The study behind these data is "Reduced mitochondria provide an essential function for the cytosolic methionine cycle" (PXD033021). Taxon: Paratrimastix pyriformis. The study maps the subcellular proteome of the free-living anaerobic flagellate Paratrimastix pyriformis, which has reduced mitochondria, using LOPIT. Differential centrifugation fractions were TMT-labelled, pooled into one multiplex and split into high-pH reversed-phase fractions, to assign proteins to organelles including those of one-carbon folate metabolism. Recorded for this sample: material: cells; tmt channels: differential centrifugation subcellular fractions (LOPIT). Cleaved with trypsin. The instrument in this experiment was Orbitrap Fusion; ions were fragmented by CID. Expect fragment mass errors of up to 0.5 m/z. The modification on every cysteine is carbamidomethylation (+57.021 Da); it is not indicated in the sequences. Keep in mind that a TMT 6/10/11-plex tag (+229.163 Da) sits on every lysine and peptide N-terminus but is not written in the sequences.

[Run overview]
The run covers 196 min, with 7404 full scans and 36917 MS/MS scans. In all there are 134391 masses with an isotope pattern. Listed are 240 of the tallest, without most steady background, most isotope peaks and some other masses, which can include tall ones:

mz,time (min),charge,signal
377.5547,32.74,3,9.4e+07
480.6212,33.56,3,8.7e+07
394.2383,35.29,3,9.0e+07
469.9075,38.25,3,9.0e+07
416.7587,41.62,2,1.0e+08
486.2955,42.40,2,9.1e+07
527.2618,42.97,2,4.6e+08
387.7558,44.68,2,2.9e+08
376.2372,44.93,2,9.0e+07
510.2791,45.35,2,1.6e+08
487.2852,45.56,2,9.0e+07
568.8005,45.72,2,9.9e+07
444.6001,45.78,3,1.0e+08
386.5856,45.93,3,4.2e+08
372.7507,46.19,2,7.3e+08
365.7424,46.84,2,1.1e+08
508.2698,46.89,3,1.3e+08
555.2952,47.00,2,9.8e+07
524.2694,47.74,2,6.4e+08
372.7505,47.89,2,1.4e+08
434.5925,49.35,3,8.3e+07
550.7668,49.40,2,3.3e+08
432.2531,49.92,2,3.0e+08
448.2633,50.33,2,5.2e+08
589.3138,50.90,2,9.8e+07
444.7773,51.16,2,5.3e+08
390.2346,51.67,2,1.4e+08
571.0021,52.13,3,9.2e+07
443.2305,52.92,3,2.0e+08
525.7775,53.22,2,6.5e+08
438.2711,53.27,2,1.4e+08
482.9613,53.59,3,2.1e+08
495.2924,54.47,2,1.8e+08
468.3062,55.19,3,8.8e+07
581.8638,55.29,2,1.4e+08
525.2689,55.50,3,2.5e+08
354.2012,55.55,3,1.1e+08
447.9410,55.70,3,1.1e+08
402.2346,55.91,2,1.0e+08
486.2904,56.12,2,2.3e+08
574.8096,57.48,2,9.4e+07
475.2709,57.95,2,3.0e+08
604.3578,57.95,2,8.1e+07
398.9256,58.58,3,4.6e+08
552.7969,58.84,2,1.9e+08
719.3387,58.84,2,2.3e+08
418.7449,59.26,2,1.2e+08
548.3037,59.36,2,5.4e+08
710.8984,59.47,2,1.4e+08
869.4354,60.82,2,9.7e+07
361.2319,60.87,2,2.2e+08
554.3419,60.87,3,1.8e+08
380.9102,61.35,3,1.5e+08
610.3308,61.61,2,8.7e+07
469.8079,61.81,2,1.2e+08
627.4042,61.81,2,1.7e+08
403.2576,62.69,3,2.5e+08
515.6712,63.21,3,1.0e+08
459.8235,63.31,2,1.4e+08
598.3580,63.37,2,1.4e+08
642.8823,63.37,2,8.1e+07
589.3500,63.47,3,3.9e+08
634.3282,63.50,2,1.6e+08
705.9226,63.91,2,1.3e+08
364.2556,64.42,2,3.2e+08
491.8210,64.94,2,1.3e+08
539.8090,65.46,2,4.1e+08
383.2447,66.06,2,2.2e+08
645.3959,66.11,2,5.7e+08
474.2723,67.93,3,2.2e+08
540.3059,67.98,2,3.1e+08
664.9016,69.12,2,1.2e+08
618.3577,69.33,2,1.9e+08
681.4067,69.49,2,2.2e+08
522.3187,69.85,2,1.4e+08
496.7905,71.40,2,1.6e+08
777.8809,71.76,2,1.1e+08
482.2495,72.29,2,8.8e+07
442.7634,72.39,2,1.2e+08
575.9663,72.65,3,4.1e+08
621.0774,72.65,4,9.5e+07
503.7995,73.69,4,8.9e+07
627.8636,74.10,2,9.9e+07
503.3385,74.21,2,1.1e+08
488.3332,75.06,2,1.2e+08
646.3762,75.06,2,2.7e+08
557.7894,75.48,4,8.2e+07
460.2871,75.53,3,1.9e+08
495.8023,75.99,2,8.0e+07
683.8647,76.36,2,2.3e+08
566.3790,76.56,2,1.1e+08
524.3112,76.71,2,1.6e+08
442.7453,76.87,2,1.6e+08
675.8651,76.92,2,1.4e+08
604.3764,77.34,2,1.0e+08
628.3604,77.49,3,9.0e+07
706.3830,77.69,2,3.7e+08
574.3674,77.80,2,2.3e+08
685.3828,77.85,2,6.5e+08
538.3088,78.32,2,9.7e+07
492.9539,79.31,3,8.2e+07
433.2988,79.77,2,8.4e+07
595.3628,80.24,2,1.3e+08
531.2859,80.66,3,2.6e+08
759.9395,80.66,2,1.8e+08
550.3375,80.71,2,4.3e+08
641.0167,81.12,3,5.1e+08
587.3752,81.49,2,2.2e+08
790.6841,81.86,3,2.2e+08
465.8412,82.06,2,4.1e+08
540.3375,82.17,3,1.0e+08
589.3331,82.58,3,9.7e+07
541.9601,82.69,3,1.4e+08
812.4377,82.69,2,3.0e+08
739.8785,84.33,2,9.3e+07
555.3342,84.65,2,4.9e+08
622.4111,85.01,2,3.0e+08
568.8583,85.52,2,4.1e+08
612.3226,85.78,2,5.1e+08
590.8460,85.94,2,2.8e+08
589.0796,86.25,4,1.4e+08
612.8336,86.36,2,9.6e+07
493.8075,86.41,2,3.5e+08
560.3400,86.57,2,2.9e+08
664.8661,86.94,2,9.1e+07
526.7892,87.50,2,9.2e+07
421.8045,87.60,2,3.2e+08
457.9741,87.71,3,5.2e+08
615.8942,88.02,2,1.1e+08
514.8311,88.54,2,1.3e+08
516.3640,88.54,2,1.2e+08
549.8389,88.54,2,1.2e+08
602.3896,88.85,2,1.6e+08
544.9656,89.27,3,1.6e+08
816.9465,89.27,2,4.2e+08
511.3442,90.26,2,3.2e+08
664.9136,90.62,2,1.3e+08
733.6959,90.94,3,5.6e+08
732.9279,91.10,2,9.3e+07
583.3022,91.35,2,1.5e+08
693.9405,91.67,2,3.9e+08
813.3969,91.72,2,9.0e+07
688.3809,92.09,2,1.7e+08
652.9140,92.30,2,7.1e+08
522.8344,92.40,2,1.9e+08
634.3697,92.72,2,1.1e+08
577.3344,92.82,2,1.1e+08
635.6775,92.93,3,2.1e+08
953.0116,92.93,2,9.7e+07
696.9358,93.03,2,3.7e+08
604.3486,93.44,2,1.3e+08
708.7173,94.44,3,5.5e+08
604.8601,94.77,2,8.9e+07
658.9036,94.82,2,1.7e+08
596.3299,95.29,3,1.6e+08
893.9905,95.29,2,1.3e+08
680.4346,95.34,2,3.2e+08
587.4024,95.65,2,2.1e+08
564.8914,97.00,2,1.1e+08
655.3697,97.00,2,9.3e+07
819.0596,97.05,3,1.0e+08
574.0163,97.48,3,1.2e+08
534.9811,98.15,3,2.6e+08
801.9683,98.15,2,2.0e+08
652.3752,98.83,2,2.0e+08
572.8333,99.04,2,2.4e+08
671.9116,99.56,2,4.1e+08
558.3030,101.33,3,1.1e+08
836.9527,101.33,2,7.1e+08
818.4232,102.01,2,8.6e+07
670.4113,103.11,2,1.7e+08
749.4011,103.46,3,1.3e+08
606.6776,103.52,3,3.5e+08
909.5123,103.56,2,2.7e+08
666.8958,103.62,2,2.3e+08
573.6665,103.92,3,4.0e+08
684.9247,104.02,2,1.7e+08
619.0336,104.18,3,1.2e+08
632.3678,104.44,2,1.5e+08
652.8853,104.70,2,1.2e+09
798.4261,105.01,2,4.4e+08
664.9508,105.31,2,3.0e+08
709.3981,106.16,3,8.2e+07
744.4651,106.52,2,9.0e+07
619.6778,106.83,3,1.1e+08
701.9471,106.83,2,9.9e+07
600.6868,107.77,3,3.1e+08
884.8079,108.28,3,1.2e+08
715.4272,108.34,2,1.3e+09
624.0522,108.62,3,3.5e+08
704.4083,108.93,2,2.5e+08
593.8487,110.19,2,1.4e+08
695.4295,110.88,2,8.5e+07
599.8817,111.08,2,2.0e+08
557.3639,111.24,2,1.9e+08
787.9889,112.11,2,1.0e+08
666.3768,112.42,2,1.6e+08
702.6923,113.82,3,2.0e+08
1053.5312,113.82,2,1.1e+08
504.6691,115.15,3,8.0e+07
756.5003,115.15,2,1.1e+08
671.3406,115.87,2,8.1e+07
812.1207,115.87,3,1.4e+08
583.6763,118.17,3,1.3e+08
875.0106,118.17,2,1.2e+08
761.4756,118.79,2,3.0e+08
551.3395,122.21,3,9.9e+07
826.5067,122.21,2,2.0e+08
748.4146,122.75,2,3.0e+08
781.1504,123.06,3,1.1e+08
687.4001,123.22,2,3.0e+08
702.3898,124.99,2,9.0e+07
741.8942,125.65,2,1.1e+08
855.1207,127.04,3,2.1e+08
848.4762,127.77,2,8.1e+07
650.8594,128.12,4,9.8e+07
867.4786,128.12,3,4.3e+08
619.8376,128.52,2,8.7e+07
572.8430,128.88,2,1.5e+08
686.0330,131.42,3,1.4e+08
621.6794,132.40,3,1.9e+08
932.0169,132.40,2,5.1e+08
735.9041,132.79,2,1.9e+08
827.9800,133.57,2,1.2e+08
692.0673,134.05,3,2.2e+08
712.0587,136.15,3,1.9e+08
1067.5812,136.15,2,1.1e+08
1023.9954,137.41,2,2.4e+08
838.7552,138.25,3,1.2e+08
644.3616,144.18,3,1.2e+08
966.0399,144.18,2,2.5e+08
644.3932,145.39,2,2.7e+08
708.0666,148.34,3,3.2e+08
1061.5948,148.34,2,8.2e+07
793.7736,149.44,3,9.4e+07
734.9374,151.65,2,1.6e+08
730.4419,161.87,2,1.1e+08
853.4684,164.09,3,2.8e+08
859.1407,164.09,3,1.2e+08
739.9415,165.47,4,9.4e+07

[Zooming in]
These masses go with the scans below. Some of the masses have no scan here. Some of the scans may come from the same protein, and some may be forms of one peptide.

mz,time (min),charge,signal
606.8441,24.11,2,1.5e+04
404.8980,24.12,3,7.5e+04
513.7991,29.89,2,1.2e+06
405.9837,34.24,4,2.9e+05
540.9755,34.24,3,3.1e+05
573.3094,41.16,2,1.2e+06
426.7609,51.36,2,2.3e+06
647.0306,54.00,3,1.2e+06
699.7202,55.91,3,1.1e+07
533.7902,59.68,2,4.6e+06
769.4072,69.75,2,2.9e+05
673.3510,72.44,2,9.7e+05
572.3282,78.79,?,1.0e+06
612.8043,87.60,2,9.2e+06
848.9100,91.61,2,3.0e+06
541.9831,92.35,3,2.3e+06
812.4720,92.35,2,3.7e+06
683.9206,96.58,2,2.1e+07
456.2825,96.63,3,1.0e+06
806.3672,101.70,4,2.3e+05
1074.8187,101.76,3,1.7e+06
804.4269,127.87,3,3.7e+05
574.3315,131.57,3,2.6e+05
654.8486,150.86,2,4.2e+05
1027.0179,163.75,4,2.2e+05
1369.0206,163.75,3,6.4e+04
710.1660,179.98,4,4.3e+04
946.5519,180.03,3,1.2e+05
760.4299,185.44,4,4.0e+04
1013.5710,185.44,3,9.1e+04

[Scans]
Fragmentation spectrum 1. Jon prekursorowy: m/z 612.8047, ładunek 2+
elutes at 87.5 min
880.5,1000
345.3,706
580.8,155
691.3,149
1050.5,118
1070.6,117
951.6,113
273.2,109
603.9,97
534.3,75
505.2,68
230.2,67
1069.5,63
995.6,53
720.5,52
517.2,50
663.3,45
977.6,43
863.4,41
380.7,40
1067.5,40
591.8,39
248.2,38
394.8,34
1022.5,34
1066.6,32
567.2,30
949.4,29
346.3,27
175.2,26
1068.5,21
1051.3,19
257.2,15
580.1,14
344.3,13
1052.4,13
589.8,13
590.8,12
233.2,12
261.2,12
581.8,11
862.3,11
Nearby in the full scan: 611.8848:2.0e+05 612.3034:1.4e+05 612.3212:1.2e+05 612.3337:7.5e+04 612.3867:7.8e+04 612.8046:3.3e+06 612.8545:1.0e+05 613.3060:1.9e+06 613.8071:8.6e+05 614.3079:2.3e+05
Candidate: N(+0.98)CWPYVR (secure, 99%)
Fragment assignments: 175.2 y1 | 534.3 y4 | 720.5 y5 | 880.5 y6 | 345.3 b1 | 505.2 b2 | 691.3 b3 | 951.6 b5 | 1050.5 b6 | 257.2 y2-NH3 | 517.2 y4-NH3 | 863.4 y6-NH3 | 663.3 a3 | 1022.5 a6 | 603.9 precursor-H2O++ | 1051.3 b6 iso1

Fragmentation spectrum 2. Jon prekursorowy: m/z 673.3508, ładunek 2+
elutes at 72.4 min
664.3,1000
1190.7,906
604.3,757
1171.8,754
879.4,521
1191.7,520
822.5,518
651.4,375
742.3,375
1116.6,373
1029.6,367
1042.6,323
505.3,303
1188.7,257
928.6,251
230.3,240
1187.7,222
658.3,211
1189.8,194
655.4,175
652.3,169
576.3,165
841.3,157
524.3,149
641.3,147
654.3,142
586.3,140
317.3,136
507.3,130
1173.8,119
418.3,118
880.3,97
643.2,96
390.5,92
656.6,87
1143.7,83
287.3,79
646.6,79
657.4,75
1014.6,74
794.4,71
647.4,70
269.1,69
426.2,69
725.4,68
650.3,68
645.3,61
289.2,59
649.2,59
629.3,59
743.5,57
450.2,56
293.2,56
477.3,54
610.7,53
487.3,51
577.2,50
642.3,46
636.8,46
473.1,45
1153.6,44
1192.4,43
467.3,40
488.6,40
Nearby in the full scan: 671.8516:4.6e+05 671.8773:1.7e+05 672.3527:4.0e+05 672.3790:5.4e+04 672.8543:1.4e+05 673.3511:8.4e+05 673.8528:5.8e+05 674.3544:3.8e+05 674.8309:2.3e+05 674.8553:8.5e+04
Candidate: STSVAFGYER (secure, 99%)
Fragment assignments: 467.3 y3 | 524.3 y4 | 742.3 y6 | 841.3 y7 | 928.6 y8 | 1029.6 y9 | 317.3 b1 | 418.3 b2 | 505.3 b3 | 604.3 b4 | 822.5 b6 | 879.4 b7 | 1042.6 b8 | 450.2 y3-NH3 | 507.3 y4-NH3 | 654.3 y5-NH3 | 725.4 y6-NH3 | 487.3 b3-H2O | 586.3 b4-H2O | 1153.6 b9-H2O | 289.2 a1 | 477.3 a3 | 576.3 a4 | 647.4 a5 | 1014.6 a8 | 664.3 precursor-H2O++ | 743.5 y6 iso1 | 880.3 b7 iso1

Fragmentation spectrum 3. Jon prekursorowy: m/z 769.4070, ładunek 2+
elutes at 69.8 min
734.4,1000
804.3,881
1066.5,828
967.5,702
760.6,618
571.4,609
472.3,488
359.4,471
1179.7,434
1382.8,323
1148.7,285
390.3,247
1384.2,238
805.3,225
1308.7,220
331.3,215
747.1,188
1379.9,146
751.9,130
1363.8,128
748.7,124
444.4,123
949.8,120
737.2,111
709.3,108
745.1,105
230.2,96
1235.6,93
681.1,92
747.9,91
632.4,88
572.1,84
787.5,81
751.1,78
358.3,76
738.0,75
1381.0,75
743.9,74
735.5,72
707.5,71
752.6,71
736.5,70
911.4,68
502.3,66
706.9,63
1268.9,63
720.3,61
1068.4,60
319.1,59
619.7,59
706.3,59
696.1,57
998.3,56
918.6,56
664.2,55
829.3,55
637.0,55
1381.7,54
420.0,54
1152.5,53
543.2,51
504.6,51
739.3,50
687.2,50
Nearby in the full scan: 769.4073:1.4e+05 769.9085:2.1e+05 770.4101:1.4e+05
Candidate: EIVYPSTESQR (secure, 99%)
Fragment assignments: 390.3 y3 | 707.5 y6 | 804.3 y7 | 967.5 y8 | 1066.5 y9 | 1179.7 y10 | 359.4 b1 | 472.3 b2 | 571.4 b3 | 734.4 b4 | 918.6 b6 | 1148.7 b8 | 1235.6 b9 | 1363.8 b10 | 502.3 y4-NH3 | 787.5 y7-NH3 | 331.3 a1 | 444.4 a2 | 760.6 precursor-H2O++ | 735.5 b4 iso1 | 805.3 y7 iso1

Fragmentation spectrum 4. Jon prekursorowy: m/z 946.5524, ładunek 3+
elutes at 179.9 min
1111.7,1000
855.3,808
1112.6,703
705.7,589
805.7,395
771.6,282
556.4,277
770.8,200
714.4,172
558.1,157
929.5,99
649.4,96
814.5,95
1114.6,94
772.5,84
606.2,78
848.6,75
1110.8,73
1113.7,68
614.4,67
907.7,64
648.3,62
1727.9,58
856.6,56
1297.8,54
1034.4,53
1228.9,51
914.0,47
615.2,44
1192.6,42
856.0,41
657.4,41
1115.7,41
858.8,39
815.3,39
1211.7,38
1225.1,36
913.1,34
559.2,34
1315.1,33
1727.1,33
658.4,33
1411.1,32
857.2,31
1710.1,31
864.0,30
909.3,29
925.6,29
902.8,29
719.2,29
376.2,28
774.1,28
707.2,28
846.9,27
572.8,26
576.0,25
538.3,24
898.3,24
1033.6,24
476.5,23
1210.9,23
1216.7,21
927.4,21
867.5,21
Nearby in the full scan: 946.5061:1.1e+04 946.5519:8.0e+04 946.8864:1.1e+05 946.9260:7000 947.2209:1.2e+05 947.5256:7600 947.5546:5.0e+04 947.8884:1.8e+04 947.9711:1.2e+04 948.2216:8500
Candidate: IDQASISGILSLLSVPNEPAQVK (secure, 99%)
Fragment assignments: 771.6 y5 | 1111.7 y8 | 556.4 y8++ | 1297.8 y10 | 1114.6 b9 | 558.1 b9++ | 714.4 b12++ | 770.8 b13++ | 814.5 b14++ | 1727.1 b15 | 1034.4 b18++ | 855.3 b15-H2O++ | 705.7 b12-H2O++ or y11++ | 805.7 b14-H2O++ or y13++ | 772.5 y5 iso1 | 1112.6 y8 iso1 | 1115.7 b9 iso1

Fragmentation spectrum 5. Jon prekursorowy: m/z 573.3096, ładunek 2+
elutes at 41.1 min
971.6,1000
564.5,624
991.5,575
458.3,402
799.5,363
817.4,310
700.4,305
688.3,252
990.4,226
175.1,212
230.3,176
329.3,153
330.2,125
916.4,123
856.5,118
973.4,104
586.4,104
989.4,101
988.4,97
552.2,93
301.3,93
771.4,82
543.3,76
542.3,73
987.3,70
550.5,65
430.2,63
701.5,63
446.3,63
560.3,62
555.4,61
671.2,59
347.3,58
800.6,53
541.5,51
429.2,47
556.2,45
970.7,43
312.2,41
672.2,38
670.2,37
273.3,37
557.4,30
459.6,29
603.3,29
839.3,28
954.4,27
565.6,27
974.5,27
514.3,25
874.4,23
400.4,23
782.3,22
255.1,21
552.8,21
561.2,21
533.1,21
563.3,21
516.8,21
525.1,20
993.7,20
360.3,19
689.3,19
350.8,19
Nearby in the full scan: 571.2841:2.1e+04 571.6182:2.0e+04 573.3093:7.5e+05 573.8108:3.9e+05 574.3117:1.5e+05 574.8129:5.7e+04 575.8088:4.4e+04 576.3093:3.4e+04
Candidate: VEQNVGDR (secure, 99%)
Fragment assignments: 175.1 y1 | 347.3 y3 | 446.3 y4 | 560.3 y5 | 688.3 y6 | 817.4 y7 | 329.3 b1 | 458.3 b2 | 586.4 b3 | 700.4 b4 | 799.5 b5 | 856.5 b6 | 971.6 b7 | 429.2 y4-NH3 | 542.3 y5-H2O | 543.3 y5-NH3 | 670.2 y6-H2O | 671.2 y6-NH3 | 954.4 b7-NH3 | 301.3 a1 | 430.2 a2 | 564.5 precursor-H2O++ | 561.2 y5 iso1 | 689.3 y6 iso1 | 701.5 b4 iso1 | 800.6 b5 iso1

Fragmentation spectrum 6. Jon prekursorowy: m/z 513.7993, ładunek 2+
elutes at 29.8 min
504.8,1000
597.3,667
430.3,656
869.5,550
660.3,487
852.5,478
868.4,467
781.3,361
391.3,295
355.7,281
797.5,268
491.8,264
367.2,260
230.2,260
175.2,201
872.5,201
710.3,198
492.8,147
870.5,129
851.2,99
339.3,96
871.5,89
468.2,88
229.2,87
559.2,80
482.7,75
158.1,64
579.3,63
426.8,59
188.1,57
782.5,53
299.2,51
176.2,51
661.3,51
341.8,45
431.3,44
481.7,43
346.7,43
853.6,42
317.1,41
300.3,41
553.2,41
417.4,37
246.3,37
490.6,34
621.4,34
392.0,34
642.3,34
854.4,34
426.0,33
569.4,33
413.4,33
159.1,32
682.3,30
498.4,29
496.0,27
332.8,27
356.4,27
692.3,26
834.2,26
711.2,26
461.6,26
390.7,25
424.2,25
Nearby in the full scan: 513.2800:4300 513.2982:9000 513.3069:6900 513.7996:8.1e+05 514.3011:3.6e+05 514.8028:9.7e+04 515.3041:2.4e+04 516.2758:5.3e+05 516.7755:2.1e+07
Candidate: HTELAAR (secure, 99%)
Fragment assignments: 175.2 y1 | 246.3 y2 | 317.1 y3 | 430.3 y4 | 559.2 y5 | 660.3 y6 | 367.2 b1 | 468.2 b2 | 597.3 b3 | 710.3 b4 | 355.7 b4++ | 781.3 b5 | 391.3 b5++ | 852.5 b6 | 158.1 y1-NH3 | 229.2 y2-NH3 | 299.2 y3-H2O | 642.3 y6-H2O | 579.3 b3-H2O | 692.3 b4-H2O | 339.3 a1 | 569.4 a3 | 504.8 precursor-H2O++ | 431.3 y4 iso1 | 661.3 y6 iso1 | 711.2 b4 iso1 | 782.5 b5 iso1 | 853.6 b6 iso1

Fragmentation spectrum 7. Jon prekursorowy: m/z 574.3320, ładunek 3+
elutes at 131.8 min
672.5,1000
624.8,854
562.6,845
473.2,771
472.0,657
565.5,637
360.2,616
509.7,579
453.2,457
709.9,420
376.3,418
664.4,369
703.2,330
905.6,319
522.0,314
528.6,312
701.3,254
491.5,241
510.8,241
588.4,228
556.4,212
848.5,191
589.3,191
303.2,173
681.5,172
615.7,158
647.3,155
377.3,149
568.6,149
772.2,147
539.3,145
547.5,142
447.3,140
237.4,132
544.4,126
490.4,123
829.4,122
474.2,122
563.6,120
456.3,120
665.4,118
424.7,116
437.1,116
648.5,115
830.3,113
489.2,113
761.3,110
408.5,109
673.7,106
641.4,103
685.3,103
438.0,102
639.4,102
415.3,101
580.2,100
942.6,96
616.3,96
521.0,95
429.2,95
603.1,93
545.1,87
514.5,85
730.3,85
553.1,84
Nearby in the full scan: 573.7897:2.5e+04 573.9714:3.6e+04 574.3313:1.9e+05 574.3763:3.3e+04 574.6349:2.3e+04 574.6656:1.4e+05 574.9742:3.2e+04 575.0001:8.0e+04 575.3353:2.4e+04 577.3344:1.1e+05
Candidate: VSTALFGLETIGQR (secure, 99%)
Fragment assignments: 303.2 y2 | 360.2 y3 | 473.2 y4 | 703.2 y6 | 437.1 y8++ | 603.1 y11++ | 588.4 b4 | 701.3 b5 | 848.5 b6 | 905.6 b7 | 453.2 b7++ | 509.7 b8++ | 624.8 b10++ | 681.5 b11++ | 709.9 b12++ | 685.3 y6-H2O | 565.5 b9-H2O++ | 672.5 b11-H2O++ | 568.6 precursor-H2O+++ | 474.2 y4 iso1

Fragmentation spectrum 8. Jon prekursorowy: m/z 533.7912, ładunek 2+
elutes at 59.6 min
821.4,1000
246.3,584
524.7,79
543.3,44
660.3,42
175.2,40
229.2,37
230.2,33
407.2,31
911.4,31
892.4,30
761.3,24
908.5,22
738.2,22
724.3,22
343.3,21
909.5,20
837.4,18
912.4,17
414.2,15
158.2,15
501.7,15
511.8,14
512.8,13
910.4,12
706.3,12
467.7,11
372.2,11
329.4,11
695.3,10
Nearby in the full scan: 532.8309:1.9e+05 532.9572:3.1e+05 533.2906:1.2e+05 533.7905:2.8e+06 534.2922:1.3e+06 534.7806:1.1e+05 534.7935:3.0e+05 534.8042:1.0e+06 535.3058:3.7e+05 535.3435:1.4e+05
Candidate: LAEYDAR (secure, 99%)
Fragment assignments: 175.2 y1 | 246.3 y2 | 724.3 y6 | 343.3 b1 | 543.3 b3 | 821.4 b5 | 892.4 b6 | 229.2 y2-NH3

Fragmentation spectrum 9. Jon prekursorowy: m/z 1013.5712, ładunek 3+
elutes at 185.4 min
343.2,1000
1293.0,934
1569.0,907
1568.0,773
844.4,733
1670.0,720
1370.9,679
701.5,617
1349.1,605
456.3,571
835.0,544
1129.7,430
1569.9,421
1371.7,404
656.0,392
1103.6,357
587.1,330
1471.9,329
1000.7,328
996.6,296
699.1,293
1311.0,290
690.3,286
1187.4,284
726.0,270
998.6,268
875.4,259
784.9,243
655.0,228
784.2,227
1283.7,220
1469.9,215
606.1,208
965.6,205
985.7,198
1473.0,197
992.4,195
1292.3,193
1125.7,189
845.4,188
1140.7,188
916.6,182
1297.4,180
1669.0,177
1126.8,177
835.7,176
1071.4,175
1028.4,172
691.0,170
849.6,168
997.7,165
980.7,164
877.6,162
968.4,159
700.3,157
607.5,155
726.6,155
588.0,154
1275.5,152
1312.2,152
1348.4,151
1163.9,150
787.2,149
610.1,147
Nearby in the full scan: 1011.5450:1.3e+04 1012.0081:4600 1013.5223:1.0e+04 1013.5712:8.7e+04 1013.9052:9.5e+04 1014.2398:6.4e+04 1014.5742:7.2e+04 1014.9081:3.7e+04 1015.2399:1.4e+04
Candidate: NLLMPLTQAVSAVTPSAASLGSLMLPAR (probable, 90%)
Fragment assignments: 343.2 y3 | 456.3 y4 | 844.4 y8 | 1370.9 y14 | 1471.9 y15 | 1348.4 y27++ | 701.5 b4 | 1140.7 b8 | 656.0 b10++ | 1568.0 b13 | 1669.0 b14 | 835.0 b14++ | 998.6 b18++ | 1349.1 b25++ | 845.4 y8 iso1 | 1371.7 y14 iso1 | 1473.0 y15 iso1 | 1569.0 b13 iso1

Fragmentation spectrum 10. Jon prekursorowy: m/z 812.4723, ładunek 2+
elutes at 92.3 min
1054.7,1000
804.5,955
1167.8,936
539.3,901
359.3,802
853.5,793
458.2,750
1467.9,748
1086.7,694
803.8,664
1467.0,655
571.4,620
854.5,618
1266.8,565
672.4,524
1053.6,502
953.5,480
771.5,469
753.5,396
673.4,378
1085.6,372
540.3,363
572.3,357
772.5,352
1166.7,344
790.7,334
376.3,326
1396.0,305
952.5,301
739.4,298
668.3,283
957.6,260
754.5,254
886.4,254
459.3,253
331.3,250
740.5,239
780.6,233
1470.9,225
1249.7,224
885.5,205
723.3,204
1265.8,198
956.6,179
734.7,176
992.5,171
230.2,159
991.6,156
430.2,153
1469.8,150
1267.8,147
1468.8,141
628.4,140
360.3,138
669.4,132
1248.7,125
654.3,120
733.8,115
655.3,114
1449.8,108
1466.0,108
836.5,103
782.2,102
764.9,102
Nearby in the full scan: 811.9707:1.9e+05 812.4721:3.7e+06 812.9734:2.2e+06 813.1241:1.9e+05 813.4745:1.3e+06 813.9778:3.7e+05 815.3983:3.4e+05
Candidate: EVLTVNAEYK (secure, 99%)
Fragment assignments: 376.3 y1 | 539.3 y2 | 668.3 y3 | 739.4 y4 | 853.5 y5 | 952.5 y6 | 1053.6 y7 | 1166.7 y8 | 1265.8 y9 | 359.3 b1 | 458.2 b2 | 571.4 b3 | 672.4 b4 | 771.5 b5 | 885.5 b6 | 956.6 b7 | 1085.6 b8 | 836.5 y5-NH3 | 654.3 b4-H2O | 753.5 b5-H2O | 331.3 a1 | 430.2 a2 | 1248.7 b9 or y9-NH3 | 803.8 precursor-H2O++ | 804.5 precursor-NH3++ | 360.3 b1 iso1 | 459.3 b2 iso1 | 540.3 y2 iso1 | 669.4 y3 iso1

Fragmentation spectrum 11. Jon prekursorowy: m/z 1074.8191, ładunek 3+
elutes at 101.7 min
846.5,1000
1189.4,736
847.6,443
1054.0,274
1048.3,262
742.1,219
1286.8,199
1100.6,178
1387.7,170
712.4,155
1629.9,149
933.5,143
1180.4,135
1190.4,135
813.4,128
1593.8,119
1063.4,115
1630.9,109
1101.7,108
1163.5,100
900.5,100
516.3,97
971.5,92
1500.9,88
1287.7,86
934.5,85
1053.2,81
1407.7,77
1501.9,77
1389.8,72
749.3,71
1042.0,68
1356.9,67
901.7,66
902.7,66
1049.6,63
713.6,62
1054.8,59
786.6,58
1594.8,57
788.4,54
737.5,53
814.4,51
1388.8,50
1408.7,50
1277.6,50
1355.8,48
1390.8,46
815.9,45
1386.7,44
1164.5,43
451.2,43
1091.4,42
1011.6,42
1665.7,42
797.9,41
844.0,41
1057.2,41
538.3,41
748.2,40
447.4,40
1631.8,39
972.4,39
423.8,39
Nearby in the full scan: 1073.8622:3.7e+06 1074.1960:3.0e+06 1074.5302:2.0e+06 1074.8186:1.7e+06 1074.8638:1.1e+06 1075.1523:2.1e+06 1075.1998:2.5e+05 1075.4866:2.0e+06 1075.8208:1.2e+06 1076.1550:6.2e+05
Candidate: TANPVTSAEGETLEGEDEDDSPPNSFER (secure, 99%)
Fragment assignments: 451.2 y3 | 538.3 y4 | 749.3 y6 | 846.5 y7 | 423.8 y7++ | 933.5 y8 | 1048.3 y9 | 1163.5 y10 | 1407.7 y12 | 1593.8 y14 | 516.3 b3 | 712.4 b5 | 813.4 b6 | 900.5 b7 | 971.5 b8 | 1100.6 b9 | 1286.8 b11 | 1387.7 b12 | 1500.9 b13 | 1629.9 b14 | 844.0 b15++ | 1189.4 b21++ | 1386.7 b25++ | 788.4 y14-H2O++ | 1053.2 y19-H2O++ | 713.6 b5 iso1 | 814.4 b6 iso1 | 847.6 y7 iso1 | 934.5 y8 iso1 | 972.4 b8 iso1 | 1101.7 b9 iso1 | 1164.5 y10 iso1 | 1287.7 b11 iso1 | 1388.8 b12 iso1 | 1408.7 y12 iso1 | 1501.9 b13 iso1 | 1594.8 y14 iso1 | 1630.9 b14 iso1

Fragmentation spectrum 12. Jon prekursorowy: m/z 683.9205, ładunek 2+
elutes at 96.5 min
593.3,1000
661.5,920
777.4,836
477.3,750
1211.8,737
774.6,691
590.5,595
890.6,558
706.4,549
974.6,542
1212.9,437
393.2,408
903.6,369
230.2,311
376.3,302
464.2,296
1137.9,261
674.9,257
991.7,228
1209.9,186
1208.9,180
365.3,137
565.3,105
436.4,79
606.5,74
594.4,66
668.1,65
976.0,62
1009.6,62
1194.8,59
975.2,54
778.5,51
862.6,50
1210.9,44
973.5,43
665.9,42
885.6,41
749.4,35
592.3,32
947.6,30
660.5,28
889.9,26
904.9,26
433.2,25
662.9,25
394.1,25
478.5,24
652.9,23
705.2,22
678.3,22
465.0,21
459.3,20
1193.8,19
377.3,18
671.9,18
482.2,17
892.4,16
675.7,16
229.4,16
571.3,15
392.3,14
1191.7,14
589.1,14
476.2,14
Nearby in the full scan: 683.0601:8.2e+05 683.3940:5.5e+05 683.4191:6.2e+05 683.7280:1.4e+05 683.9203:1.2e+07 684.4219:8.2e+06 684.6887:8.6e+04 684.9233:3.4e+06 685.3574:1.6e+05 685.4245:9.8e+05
Candidate: YAELAITK (secure, 99%)
Fragment assignments: 376.3 y1 | 477.3 y2 | 590.5 y3 | 661.5 y4 | 774.6 y5 | 903.6 y6 | 974.6 y7 | 393.2 b1 | 464.2 b2 | 593.3 b3 | 706.4 b4 | 777.4 b5 | 890.6 b6 | 991.7 b7 | 459.3 y2-H2O | 885.6 y6-H2O | 973.5 b7-H2O | 365.3 a1 | 436.4 a2 | 565.3 a3 | 862.6 a6 | 674.9 precursor-H2O++ | 377.3 y1 iso1 | 394.1 b1 iso1 | 478.5 y2 iso1 | 594.4 b3 iso1 | 778.5 b5 iso1

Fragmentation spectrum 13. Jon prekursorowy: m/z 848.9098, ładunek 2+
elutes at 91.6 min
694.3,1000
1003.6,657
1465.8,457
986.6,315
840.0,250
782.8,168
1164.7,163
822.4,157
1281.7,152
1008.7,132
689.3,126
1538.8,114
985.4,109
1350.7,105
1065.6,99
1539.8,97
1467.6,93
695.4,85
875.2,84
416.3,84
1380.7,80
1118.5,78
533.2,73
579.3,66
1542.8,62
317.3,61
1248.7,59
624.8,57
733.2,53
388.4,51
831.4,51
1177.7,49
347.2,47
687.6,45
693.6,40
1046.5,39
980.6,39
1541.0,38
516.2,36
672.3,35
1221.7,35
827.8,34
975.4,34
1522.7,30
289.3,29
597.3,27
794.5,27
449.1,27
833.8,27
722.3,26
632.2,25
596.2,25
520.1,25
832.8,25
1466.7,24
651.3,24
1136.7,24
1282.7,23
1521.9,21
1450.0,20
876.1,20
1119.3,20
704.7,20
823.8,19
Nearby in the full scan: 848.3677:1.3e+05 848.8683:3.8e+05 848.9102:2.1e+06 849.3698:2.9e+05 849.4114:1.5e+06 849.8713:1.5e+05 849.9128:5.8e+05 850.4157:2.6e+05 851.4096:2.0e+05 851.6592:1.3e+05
Candidate: SVYDQWGVGEDGR (secure, 99%)
Fragment assignments: 347.2 y3 | 533.2 y5 | 689.3 y7 | 875.2 y8 | 1003.6 y9 | 1118.5 y10 | 1281.7 y11 | 1380.7 y12 | 317.3 b1 | 416.3 b2 | 579.3 b3 | 694.3 b4 | 822.4 b5 | 1008.7 b6 | 1065.6 b7 | 1164.7 b8 | 1221.7 b9 | 1350.7 b10 | 1465.8 b11 | 1522.7 b12 | 516.2 y5-NH3 | 672.3 y7-NH3 | 985.4 y9-H2O | 986.6 y9-NH3 | 289.3 a1 | 388.4 a2 | 794.5 a5 | 980.6 a6 | 1136.7 a8 | 840.0 precursor-H2O++ | 695.4 b4 iso1 | 876.1 y8 iso1 | 1282.7 y11 iso1 | 1466.7 b11 iso1

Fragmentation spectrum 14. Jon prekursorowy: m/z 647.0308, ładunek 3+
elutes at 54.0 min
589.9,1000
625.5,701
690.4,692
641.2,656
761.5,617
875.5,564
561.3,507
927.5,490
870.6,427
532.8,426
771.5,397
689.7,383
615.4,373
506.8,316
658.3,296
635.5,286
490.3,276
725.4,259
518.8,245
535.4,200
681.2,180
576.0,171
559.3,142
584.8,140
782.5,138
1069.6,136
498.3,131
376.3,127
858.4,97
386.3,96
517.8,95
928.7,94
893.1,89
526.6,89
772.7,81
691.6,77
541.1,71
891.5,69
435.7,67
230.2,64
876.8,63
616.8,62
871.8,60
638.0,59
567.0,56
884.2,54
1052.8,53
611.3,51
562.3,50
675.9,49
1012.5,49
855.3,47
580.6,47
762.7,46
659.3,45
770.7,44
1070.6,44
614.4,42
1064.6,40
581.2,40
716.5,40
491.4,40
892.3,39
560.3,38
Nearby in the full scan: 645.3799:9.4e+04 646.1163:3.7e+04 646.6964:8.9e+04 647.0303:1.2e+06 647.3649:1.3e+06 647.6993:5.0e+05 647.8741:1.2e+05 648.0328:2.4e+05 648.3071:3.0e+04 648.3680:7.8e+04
Candidate: GNSAVIVGHNAEANK (secure, 99%)
Fragment assignments: 376.3 y1 | 490.3 y2 | 561.3 y3 | 690.4 y4 | 761.5 y5 | 875.5 y6 | 1012.5 y7 | 506.8 y7++ | 1069.6 y8 | 535.4 y8++ | 584.8 y9++ | 559.3 b4 | 658.3 b5 | 771.5 b6 | 386.3 b6++ | 870.6 b7 | 435.7 b7++ | 927.5 b8 | 1064.6 b9 | 532.8 b9++ | 589.9 b10++ | 625.5 b11++ | 689.7 b12++ | 725.4 b13++ | 782.5 b14++ | 858.4 y6-NH3 | 576.0 y9-H2O++ | 716.5 b13-H2O++ | 491.4 y2 iso1 | 560.3 b4 iso1 | 562.3 y3 iso1 | 659.3 b5 iso1 | 772.7 b6 iso1 | 928.7 b8 iso1 | 1070.6 y8 iso1

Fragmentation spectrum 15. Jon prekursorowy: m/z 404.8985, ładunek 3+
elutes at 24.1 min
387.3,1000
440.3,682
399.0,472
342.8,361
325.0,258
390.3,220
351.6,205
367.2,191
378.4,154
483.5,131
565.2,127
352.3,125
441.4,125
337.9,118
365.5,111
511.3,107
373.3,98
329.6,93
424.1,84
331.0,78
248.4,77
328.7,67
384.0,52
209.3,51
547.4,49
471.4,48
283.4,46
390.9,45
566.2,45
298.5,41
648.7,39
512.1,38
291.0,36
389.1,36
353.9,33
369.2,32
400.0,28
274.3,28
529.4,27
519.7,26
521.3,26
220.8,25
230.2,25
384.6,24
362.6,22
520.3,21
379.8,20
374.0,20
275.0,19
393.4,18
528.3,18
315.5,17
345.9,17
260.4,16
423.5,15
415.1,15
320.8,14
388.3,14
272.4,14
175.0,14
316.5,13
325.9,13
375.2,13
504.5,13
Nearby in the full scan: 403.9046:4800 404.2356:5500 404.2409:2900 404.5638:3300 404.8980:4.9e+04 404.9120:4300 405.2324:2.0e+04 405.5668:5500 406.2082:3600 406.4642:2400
Candidate: HPTHAPAPR (secure, 99%)
Fragment assignments: 440.3 y4 | 220.8 y4++ | 511.3 y5 | 325.0 y6++ | 424.1 y8++ | 367.2 b1 | 565.2 b3 | 351.6 b4++ | 387.3 b5++ | 471.4 b7++ | 342.8 b4-H2O++ | 378.4 b5-H2O++ | 399.0 precursor-H2O+++ | 441.4 y4 iso1 | 512.1 y5 iso1 | 566.2 b3 iso1

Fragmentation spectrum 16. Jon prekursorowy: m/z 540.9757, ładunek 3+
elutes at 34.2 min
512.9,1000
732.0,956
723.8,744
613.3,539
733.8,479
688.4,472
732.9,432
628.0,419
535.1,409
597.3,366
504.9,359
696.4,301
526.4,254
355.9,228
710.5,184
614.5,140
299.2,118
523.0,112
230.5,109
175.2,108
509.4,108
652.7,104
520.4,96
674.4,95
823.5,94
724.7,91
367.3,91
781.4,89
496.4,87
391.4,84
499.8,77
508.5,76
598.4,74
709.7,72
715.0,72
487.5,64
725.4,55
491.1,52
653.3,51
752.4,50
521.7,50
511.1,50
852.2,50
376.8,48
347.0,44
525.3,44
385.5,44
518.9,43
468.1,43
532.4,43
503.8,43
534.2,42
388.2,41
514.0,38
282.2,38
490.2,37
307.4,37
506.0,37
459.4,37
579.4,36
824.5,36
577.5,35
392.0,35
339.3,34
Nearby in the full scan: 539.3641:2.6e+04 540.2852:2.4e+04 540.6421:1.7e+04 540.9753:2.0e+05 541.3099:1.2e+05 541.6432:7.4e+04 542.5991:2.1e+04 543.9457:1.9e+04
Compared with scan 6, this peptide measures about 594.32 Da heavier. Recurring here: scan 6's b1, b3, b4, b4++, b5, b5++ and y1.
Candidate: HTELAARPQAAAR (secure, 99%)
Fragment assignments: 175.2 y1 | 388.2 y4 | 613.3 y6 | 307.4 y6++ | 512.9 y10++ | 577.5 y11++ | 628.0 y12++ | 367.3 b1 | 597.3 b3 | 710.5 b4 | 355.9 b4++ | 781.4 b5 | 391.4 b5++ | 504.9 b7++ | 688.4 b11++ | 723.8 b12++ | 823.5 y8-NH3 | 579.4 b3-H2O | 339.3 a1 | 299.2 y3-H2O or b3++ | 535.1 precursor-H2O+++ | 598.4 b3 iso1 | 614.5 y6 iso1 | 824.5 y8-NH3 iso1

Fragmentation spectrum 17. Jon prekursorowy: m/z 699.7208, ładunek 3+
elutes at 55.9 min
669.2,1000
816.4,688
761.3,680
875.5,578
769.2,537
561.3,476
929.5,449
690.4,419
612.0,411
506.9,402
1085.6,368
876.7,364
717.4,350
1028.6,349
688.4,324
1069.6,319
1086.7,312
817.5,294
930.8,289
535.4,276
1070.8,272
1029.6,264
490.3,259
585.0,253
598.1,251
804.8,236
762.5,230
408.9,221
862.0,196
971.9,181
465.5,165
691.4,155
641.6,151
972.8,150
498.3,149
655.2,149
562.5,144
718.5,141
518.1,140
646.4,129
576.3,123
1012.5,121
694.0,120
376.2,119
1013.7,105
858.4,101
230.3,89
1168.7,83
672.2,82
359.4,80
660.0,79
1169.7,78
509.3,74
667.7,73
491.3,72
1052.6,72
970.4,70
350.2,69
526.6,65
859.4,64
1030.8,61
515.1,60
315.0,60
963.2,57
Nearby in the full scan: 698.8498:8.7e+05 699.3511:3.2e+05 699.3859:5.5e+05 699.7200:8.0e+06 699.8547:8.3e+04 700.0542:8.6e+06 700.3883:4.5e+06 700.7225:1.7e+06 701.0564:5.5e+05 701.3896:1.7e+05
Relative to scan 14, this peptide measures about 158.07 Da heavier. Shared peaks include scan 14's y3, y4, y6, y7, y7++, y8, y8++ and y9++. Shifted by that mass, divided by the ion's charge: that scan's b4 to 717.4 (b6 here), b5 to 816.4 (b7 here), b6 to 929.5 (b8 here), b6++ to 465.5 (b8++ here), b7 to 1028.6 (b9 here).
Candidate: ASGNSAVIVGHNAEANK (secure, 99%)
Fragment assignments: 376.2 y1 | 490.3 y2 | 561.3 y3 | 690.4 y4 | 875.5 y6 | 1012.5 y7 | 506.9 y7++ | 1069.6 y8 | 535.4 y8++ | 1168.7 y9 | 585.0 y9++ | 641.6 y10++ | 646.4 b5 | 717.4 b6 | 816.4 b7 | 408.9 b7++ | 929.5 b8 | 465.5 b8++ | 1028.6 b9 | 515.1 b9++ | 1085.6 b10 | 612.0 b11++ | 669.2 b12++ | 769.2 b14++ | 804.8 b15++ | 858.4 y6-NH3 | 1052.6 y8-NH3 | 660.0 b12-H2O++ | 694.0 precursor-H2O+++ | 491.3 y2 iso1 | 562.5 y3 iso1 | 691.4 y4 iso1 | 718.5 b6 iso1 | 817.5 b7 iso1 | 859.4 y6-NH3 iso1 | 876.7 y6 iso1 | 1029.6 b9 iso1 | 1070.8 y8 iso1 | 1086.7 b10 iso1

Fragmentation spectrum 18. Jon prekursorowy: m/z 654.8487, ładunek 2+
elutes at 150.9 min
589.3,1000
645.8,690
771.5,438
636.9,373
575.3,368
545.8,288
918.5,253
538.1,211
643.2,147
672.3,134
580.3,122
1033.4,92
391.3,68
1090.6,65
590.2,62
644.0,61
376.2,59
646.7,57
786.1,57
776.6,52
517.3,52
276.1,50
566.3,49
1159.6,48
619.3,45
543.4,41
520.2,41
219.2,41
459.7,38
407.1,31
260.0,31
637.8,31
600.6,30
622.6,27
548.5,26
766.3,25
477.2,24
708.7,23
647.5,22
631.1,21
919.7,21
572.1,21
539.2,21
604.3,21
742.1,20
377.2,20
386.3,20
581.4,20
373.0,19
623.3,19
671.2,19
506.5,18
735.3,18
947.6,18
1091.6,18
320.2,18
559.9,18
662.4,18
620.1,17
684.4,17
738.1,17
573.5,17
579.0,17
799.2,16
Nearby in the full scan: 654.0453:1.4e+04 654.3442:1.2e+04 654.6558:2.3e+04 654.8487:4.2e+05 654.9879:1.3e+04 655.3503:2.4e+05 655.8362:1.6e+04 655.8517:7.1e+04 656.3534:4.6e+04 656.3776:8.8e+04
Candidate: ELAEVFDGSL (secure, 99%)
Fragment assignments: 219.2 y2 | 276.1 y3 | 391.3 y4 | 538.1 y5 | 636.9 y6 | 766.3 y7 | 543.4 b3 | 672.3 b4 | 771.5 b5 | 918.5 b6 | 1033.4 b7 | 1090.6 b8 | 520.2 y5-H2O | 619.3 y6-H2O | 1159.6 b9-H2O | 645.8 precursor-H2O++ | 539.2 y5 iso1 | 620.1 y6-H2O iso1 | 637.8 y6 iso1 | 1091.6 b8 iso1

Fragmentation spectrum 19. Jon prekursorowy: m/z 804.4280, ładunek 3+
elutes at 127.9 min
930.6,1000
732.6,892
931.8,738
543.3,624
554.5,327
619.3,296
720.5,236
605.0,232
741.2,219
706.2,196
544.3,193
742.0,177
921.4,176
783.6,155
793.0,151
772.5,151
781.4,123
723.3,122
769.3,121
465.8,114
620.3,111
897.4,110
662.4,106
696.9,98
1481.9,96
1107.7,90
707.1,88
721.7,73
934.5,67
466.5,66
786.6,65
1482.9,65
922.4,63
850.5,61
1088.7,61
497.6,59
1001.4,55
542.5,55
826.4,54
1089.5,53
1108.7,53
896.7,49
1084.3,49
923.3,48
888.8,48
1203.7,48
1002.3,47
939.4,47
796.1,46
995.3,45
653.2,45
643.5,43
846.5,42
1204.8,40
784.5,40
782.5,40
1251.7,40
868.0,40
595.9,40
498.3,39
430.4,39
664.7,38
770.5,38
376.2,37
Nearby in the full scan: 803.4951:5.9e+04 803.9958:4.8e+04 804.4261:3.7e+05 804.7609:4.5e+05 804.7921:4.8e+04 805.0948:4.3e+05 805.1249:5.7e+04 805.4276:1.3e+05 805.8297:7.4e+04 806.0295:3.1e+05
Candidate: EAIPEGPALTDSAPITPEAFR (secure, 99%)
Fragment assignments: 619.3 y5 | 720.5 y6 | 930.6 y8 | 465.8 y8++ | 1088.7 y10 | 1203.7 y11 | 430.4 b2 | 543.3 b3 | 769.3 b5 | 826.4 b6 | 1107.7 b9 | 554.5 b9++ | 605.0 b10++ | 662.4 b11++ | 706.2 b12++ | 1481.9 b13 | 846.5 b15++ | 897.4 b16++ | 376.2 y3-NH3 | 595.9 b10-H2O++ | 696.9 b12-H2O++ | 732.6 b13-H2O++ | 544.3 b3 iso1 | 620.3 y5 iso1 | 770.5 b5 iso1 | 1108.7 b9 iso1 | 1204.8 y11 iso1 | 1482.9 b13 iso1

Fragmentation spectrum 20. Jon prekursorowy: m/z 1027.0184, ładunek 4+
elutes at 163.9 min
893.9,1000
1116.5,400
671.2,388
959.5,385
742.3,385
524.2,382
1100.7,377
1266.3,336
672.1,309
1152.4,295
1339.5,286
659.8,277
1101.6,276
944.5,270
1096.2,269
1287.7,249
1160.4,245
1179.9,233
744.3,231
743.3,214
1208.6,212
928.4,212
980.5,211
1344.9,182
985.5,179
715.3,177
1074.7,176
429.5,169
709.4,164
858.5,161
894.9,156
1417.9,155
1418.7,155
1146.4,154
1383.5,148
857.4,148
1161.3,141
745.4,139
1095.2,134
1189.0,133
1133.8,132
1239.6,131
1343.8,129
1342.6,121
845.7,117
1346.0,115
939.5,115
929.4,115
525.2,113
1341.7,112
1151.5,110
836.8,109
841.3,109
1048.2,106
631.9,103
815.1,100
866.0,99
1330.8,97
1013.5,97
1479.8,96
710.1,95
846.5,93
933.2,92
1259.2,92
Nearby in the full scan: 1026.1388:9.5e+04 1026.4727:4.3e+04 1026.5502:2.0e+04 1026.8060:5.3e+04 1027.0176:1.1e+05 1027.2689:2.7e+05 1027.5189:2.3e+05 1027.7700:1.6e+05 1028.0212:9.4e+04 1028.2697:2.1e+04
Compared with scan 2, the neutral mass is about 2759.36 Da heavier. Shared peaks include that scan's y4, y6, y7 and y8.
Candidate: ATQTLLQFDAVDGTLIETATGTAESPQSTSVAFGYER (probable, 90%)
Fragment assignments: 524.2 y4 | 671.2 y5 | 742.3 y6 | 841.3 y7 | 928.4 y8 | 1116.5 y10 | 893.9 y17++ | 944.5 y18++ | 1095.2 y21++ | 857.4 b6 | 985.5 b7 | 1160.4 b20++ | 1239.6 b22++ | 1100.7 b19-H2O++ | 525.2 y4 iso1 | 743.3 y6 iso1 | 929.4 y8 iso1

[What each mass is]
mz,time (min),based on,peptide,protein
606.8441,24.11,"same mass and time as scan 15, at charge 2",HPTHAPAPR,Uncharacterized protein (A0ABQ8U5H4)
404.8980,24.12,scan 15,HPTHAPAPR,Uncharacterized protein (A0ABQ8U5H4)
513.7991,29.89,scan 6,HTELAAR,Hypoxia up-regulated protein 1 (A0ABQ8UYX5)
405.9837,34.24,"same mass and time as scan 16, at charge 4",HTELAARPQAAAR,Hypoxia up-regulated protein 1 (A0ABQ8UYX5)
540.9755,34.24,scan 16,HTELAARPQAAAR,Hypoxia up-regulated protein 1 (A0ABQ8UYX5)
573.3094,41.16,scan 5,VEQNVGDR,60S ribosomal protein L8-3 (A0ABQ8UP62)
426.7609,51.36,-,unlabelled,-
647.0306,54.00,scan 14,GNSAVIVGHNAEANK,60S ribosomal protein L8-3 (A0ABQ8UP62)
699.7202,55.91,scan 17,ASGNSAVIVGHNAEANK,60S ribosomal protein L8-3 (A0ABQ8UP62)
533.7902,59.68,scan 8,LAEYDAR,Hypoxia up-regulated protein 1 (A0ABQ8UYX5)
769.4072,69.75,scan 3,EIVYPSTESQR,Uncharacterized protein (A0ABQ8U5H4)
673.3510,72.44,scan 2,STSVAFGYER,Uncharacterized protein (A0ABQ8U5H4)
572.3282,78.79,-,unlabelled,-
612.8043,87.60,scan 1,N(+0.98)CWPYVR,60S ribosomal protein L8-3 (A0ABQ8UP62)
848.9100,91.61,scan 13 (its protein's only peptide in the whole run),SVYDQWGVGEDGR,RING-type domain-containing protein (A0ABQ8U980) (rests on one peptide)
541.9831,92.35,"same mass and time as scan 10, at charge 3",EVLTVNAEYK,Hypoxia up-regulated protein 1 (A0ABQ8UYX5)
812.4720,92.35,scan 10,EVLTVNAEYK,Hypoxia up-regulated protein 1 (A0ABQ8UYX5)
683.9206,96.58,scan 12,YAELAITK,Uncharacterized protein (A0ABQ8U5H4)
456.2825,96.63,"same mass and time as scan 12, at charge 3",YAELAITK,Uncharacterized protein (A0ABQ8U5H4)
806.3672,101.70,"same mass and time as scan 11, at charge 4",TANPVTSAEGETLEGEDEDDSPPNSFER,Uncharacterized protein (A0ABQ8U5H4)
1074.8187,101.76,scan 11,TANPVTSAEGETLEGEDEDDSPPNSFER,Uncharacterized protein (A0ABQ8U5H4)
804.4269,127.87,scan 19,EAIPEGPALTDSAPITPEAFR,Uncharacterized protein (A0ABQ8U5H4)
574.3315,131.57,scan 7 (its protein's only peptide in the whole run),VSTALFGLETIGQR,Calcineurin-like phosphoesterase domain-containing protein (A0ABQ8ULV9) (rests on one peptide)
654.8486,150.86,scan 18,ELAEVFDGSL,Uncharacterized protein (A0ABQ8U5H4)
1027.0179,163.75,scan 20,ATQTLLQFDAVDGTLIETATGTAESPQSTSVAFGYER,Uncharacterized protein (A0ABQ8U5H4)
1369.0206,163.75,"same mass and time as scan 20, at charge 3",ATQTLLQFDAVDGTLIETATGTAESPQSTSVAFGYER,Uncharacterized protein (A0ABQ8U5H4)
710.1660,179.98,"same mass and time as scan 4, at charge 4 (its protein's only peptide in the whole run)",IDQASISGILSLLSVPNEPAQVK,Uncharacterized protein (A0ABQ8US30) (rests on one peptide)
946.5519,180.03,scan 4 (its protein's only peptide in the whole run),IDQASISGILSLLSVPNEPAQVK,Uncharacterized protein (A0ABQ8US30) (rests on one peptide)
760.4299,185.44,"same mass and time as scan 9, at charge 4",NLLMPLTQAVSAVTPSAASLGSLMLPAR,Uncharacterized protein (A0ABQ8U5H4)
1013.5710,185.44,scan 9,NLLMPLTQAVSAVTPSAASLGSLMLPAR,Uncharacterized protein (A0ABQ8U5H4)

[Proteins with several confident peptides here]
- Scans 1, 5, 14 and 17: 4 peptides of 60S ribosomal protein L8-3 (PAPYR_2809, A0ABQ8UP62). These scans cover residues 609-616, 622-638 and 687-693 of its 748 residues.
- Scans 2, 3, 9, 11, 12, 15, 18, 19 and 20: 9 peptides of Uncharacterized protein (PAPYR_10654, A0ABQ8U5H4). These scans cover residues 14-23, 111-119, 364-374, 501-521, 538-574, 627-654, 928-955 and 965-972 of its 2111 residues.
- Scans 6, 8, 10 and 16: 4 peptides of Hypoxia up-regulated protein 1 (PAPYR_1674, A0ABQ8UYX5). These scans cover residues 381-390, 796-802 and 886-898 of its 1278 residues.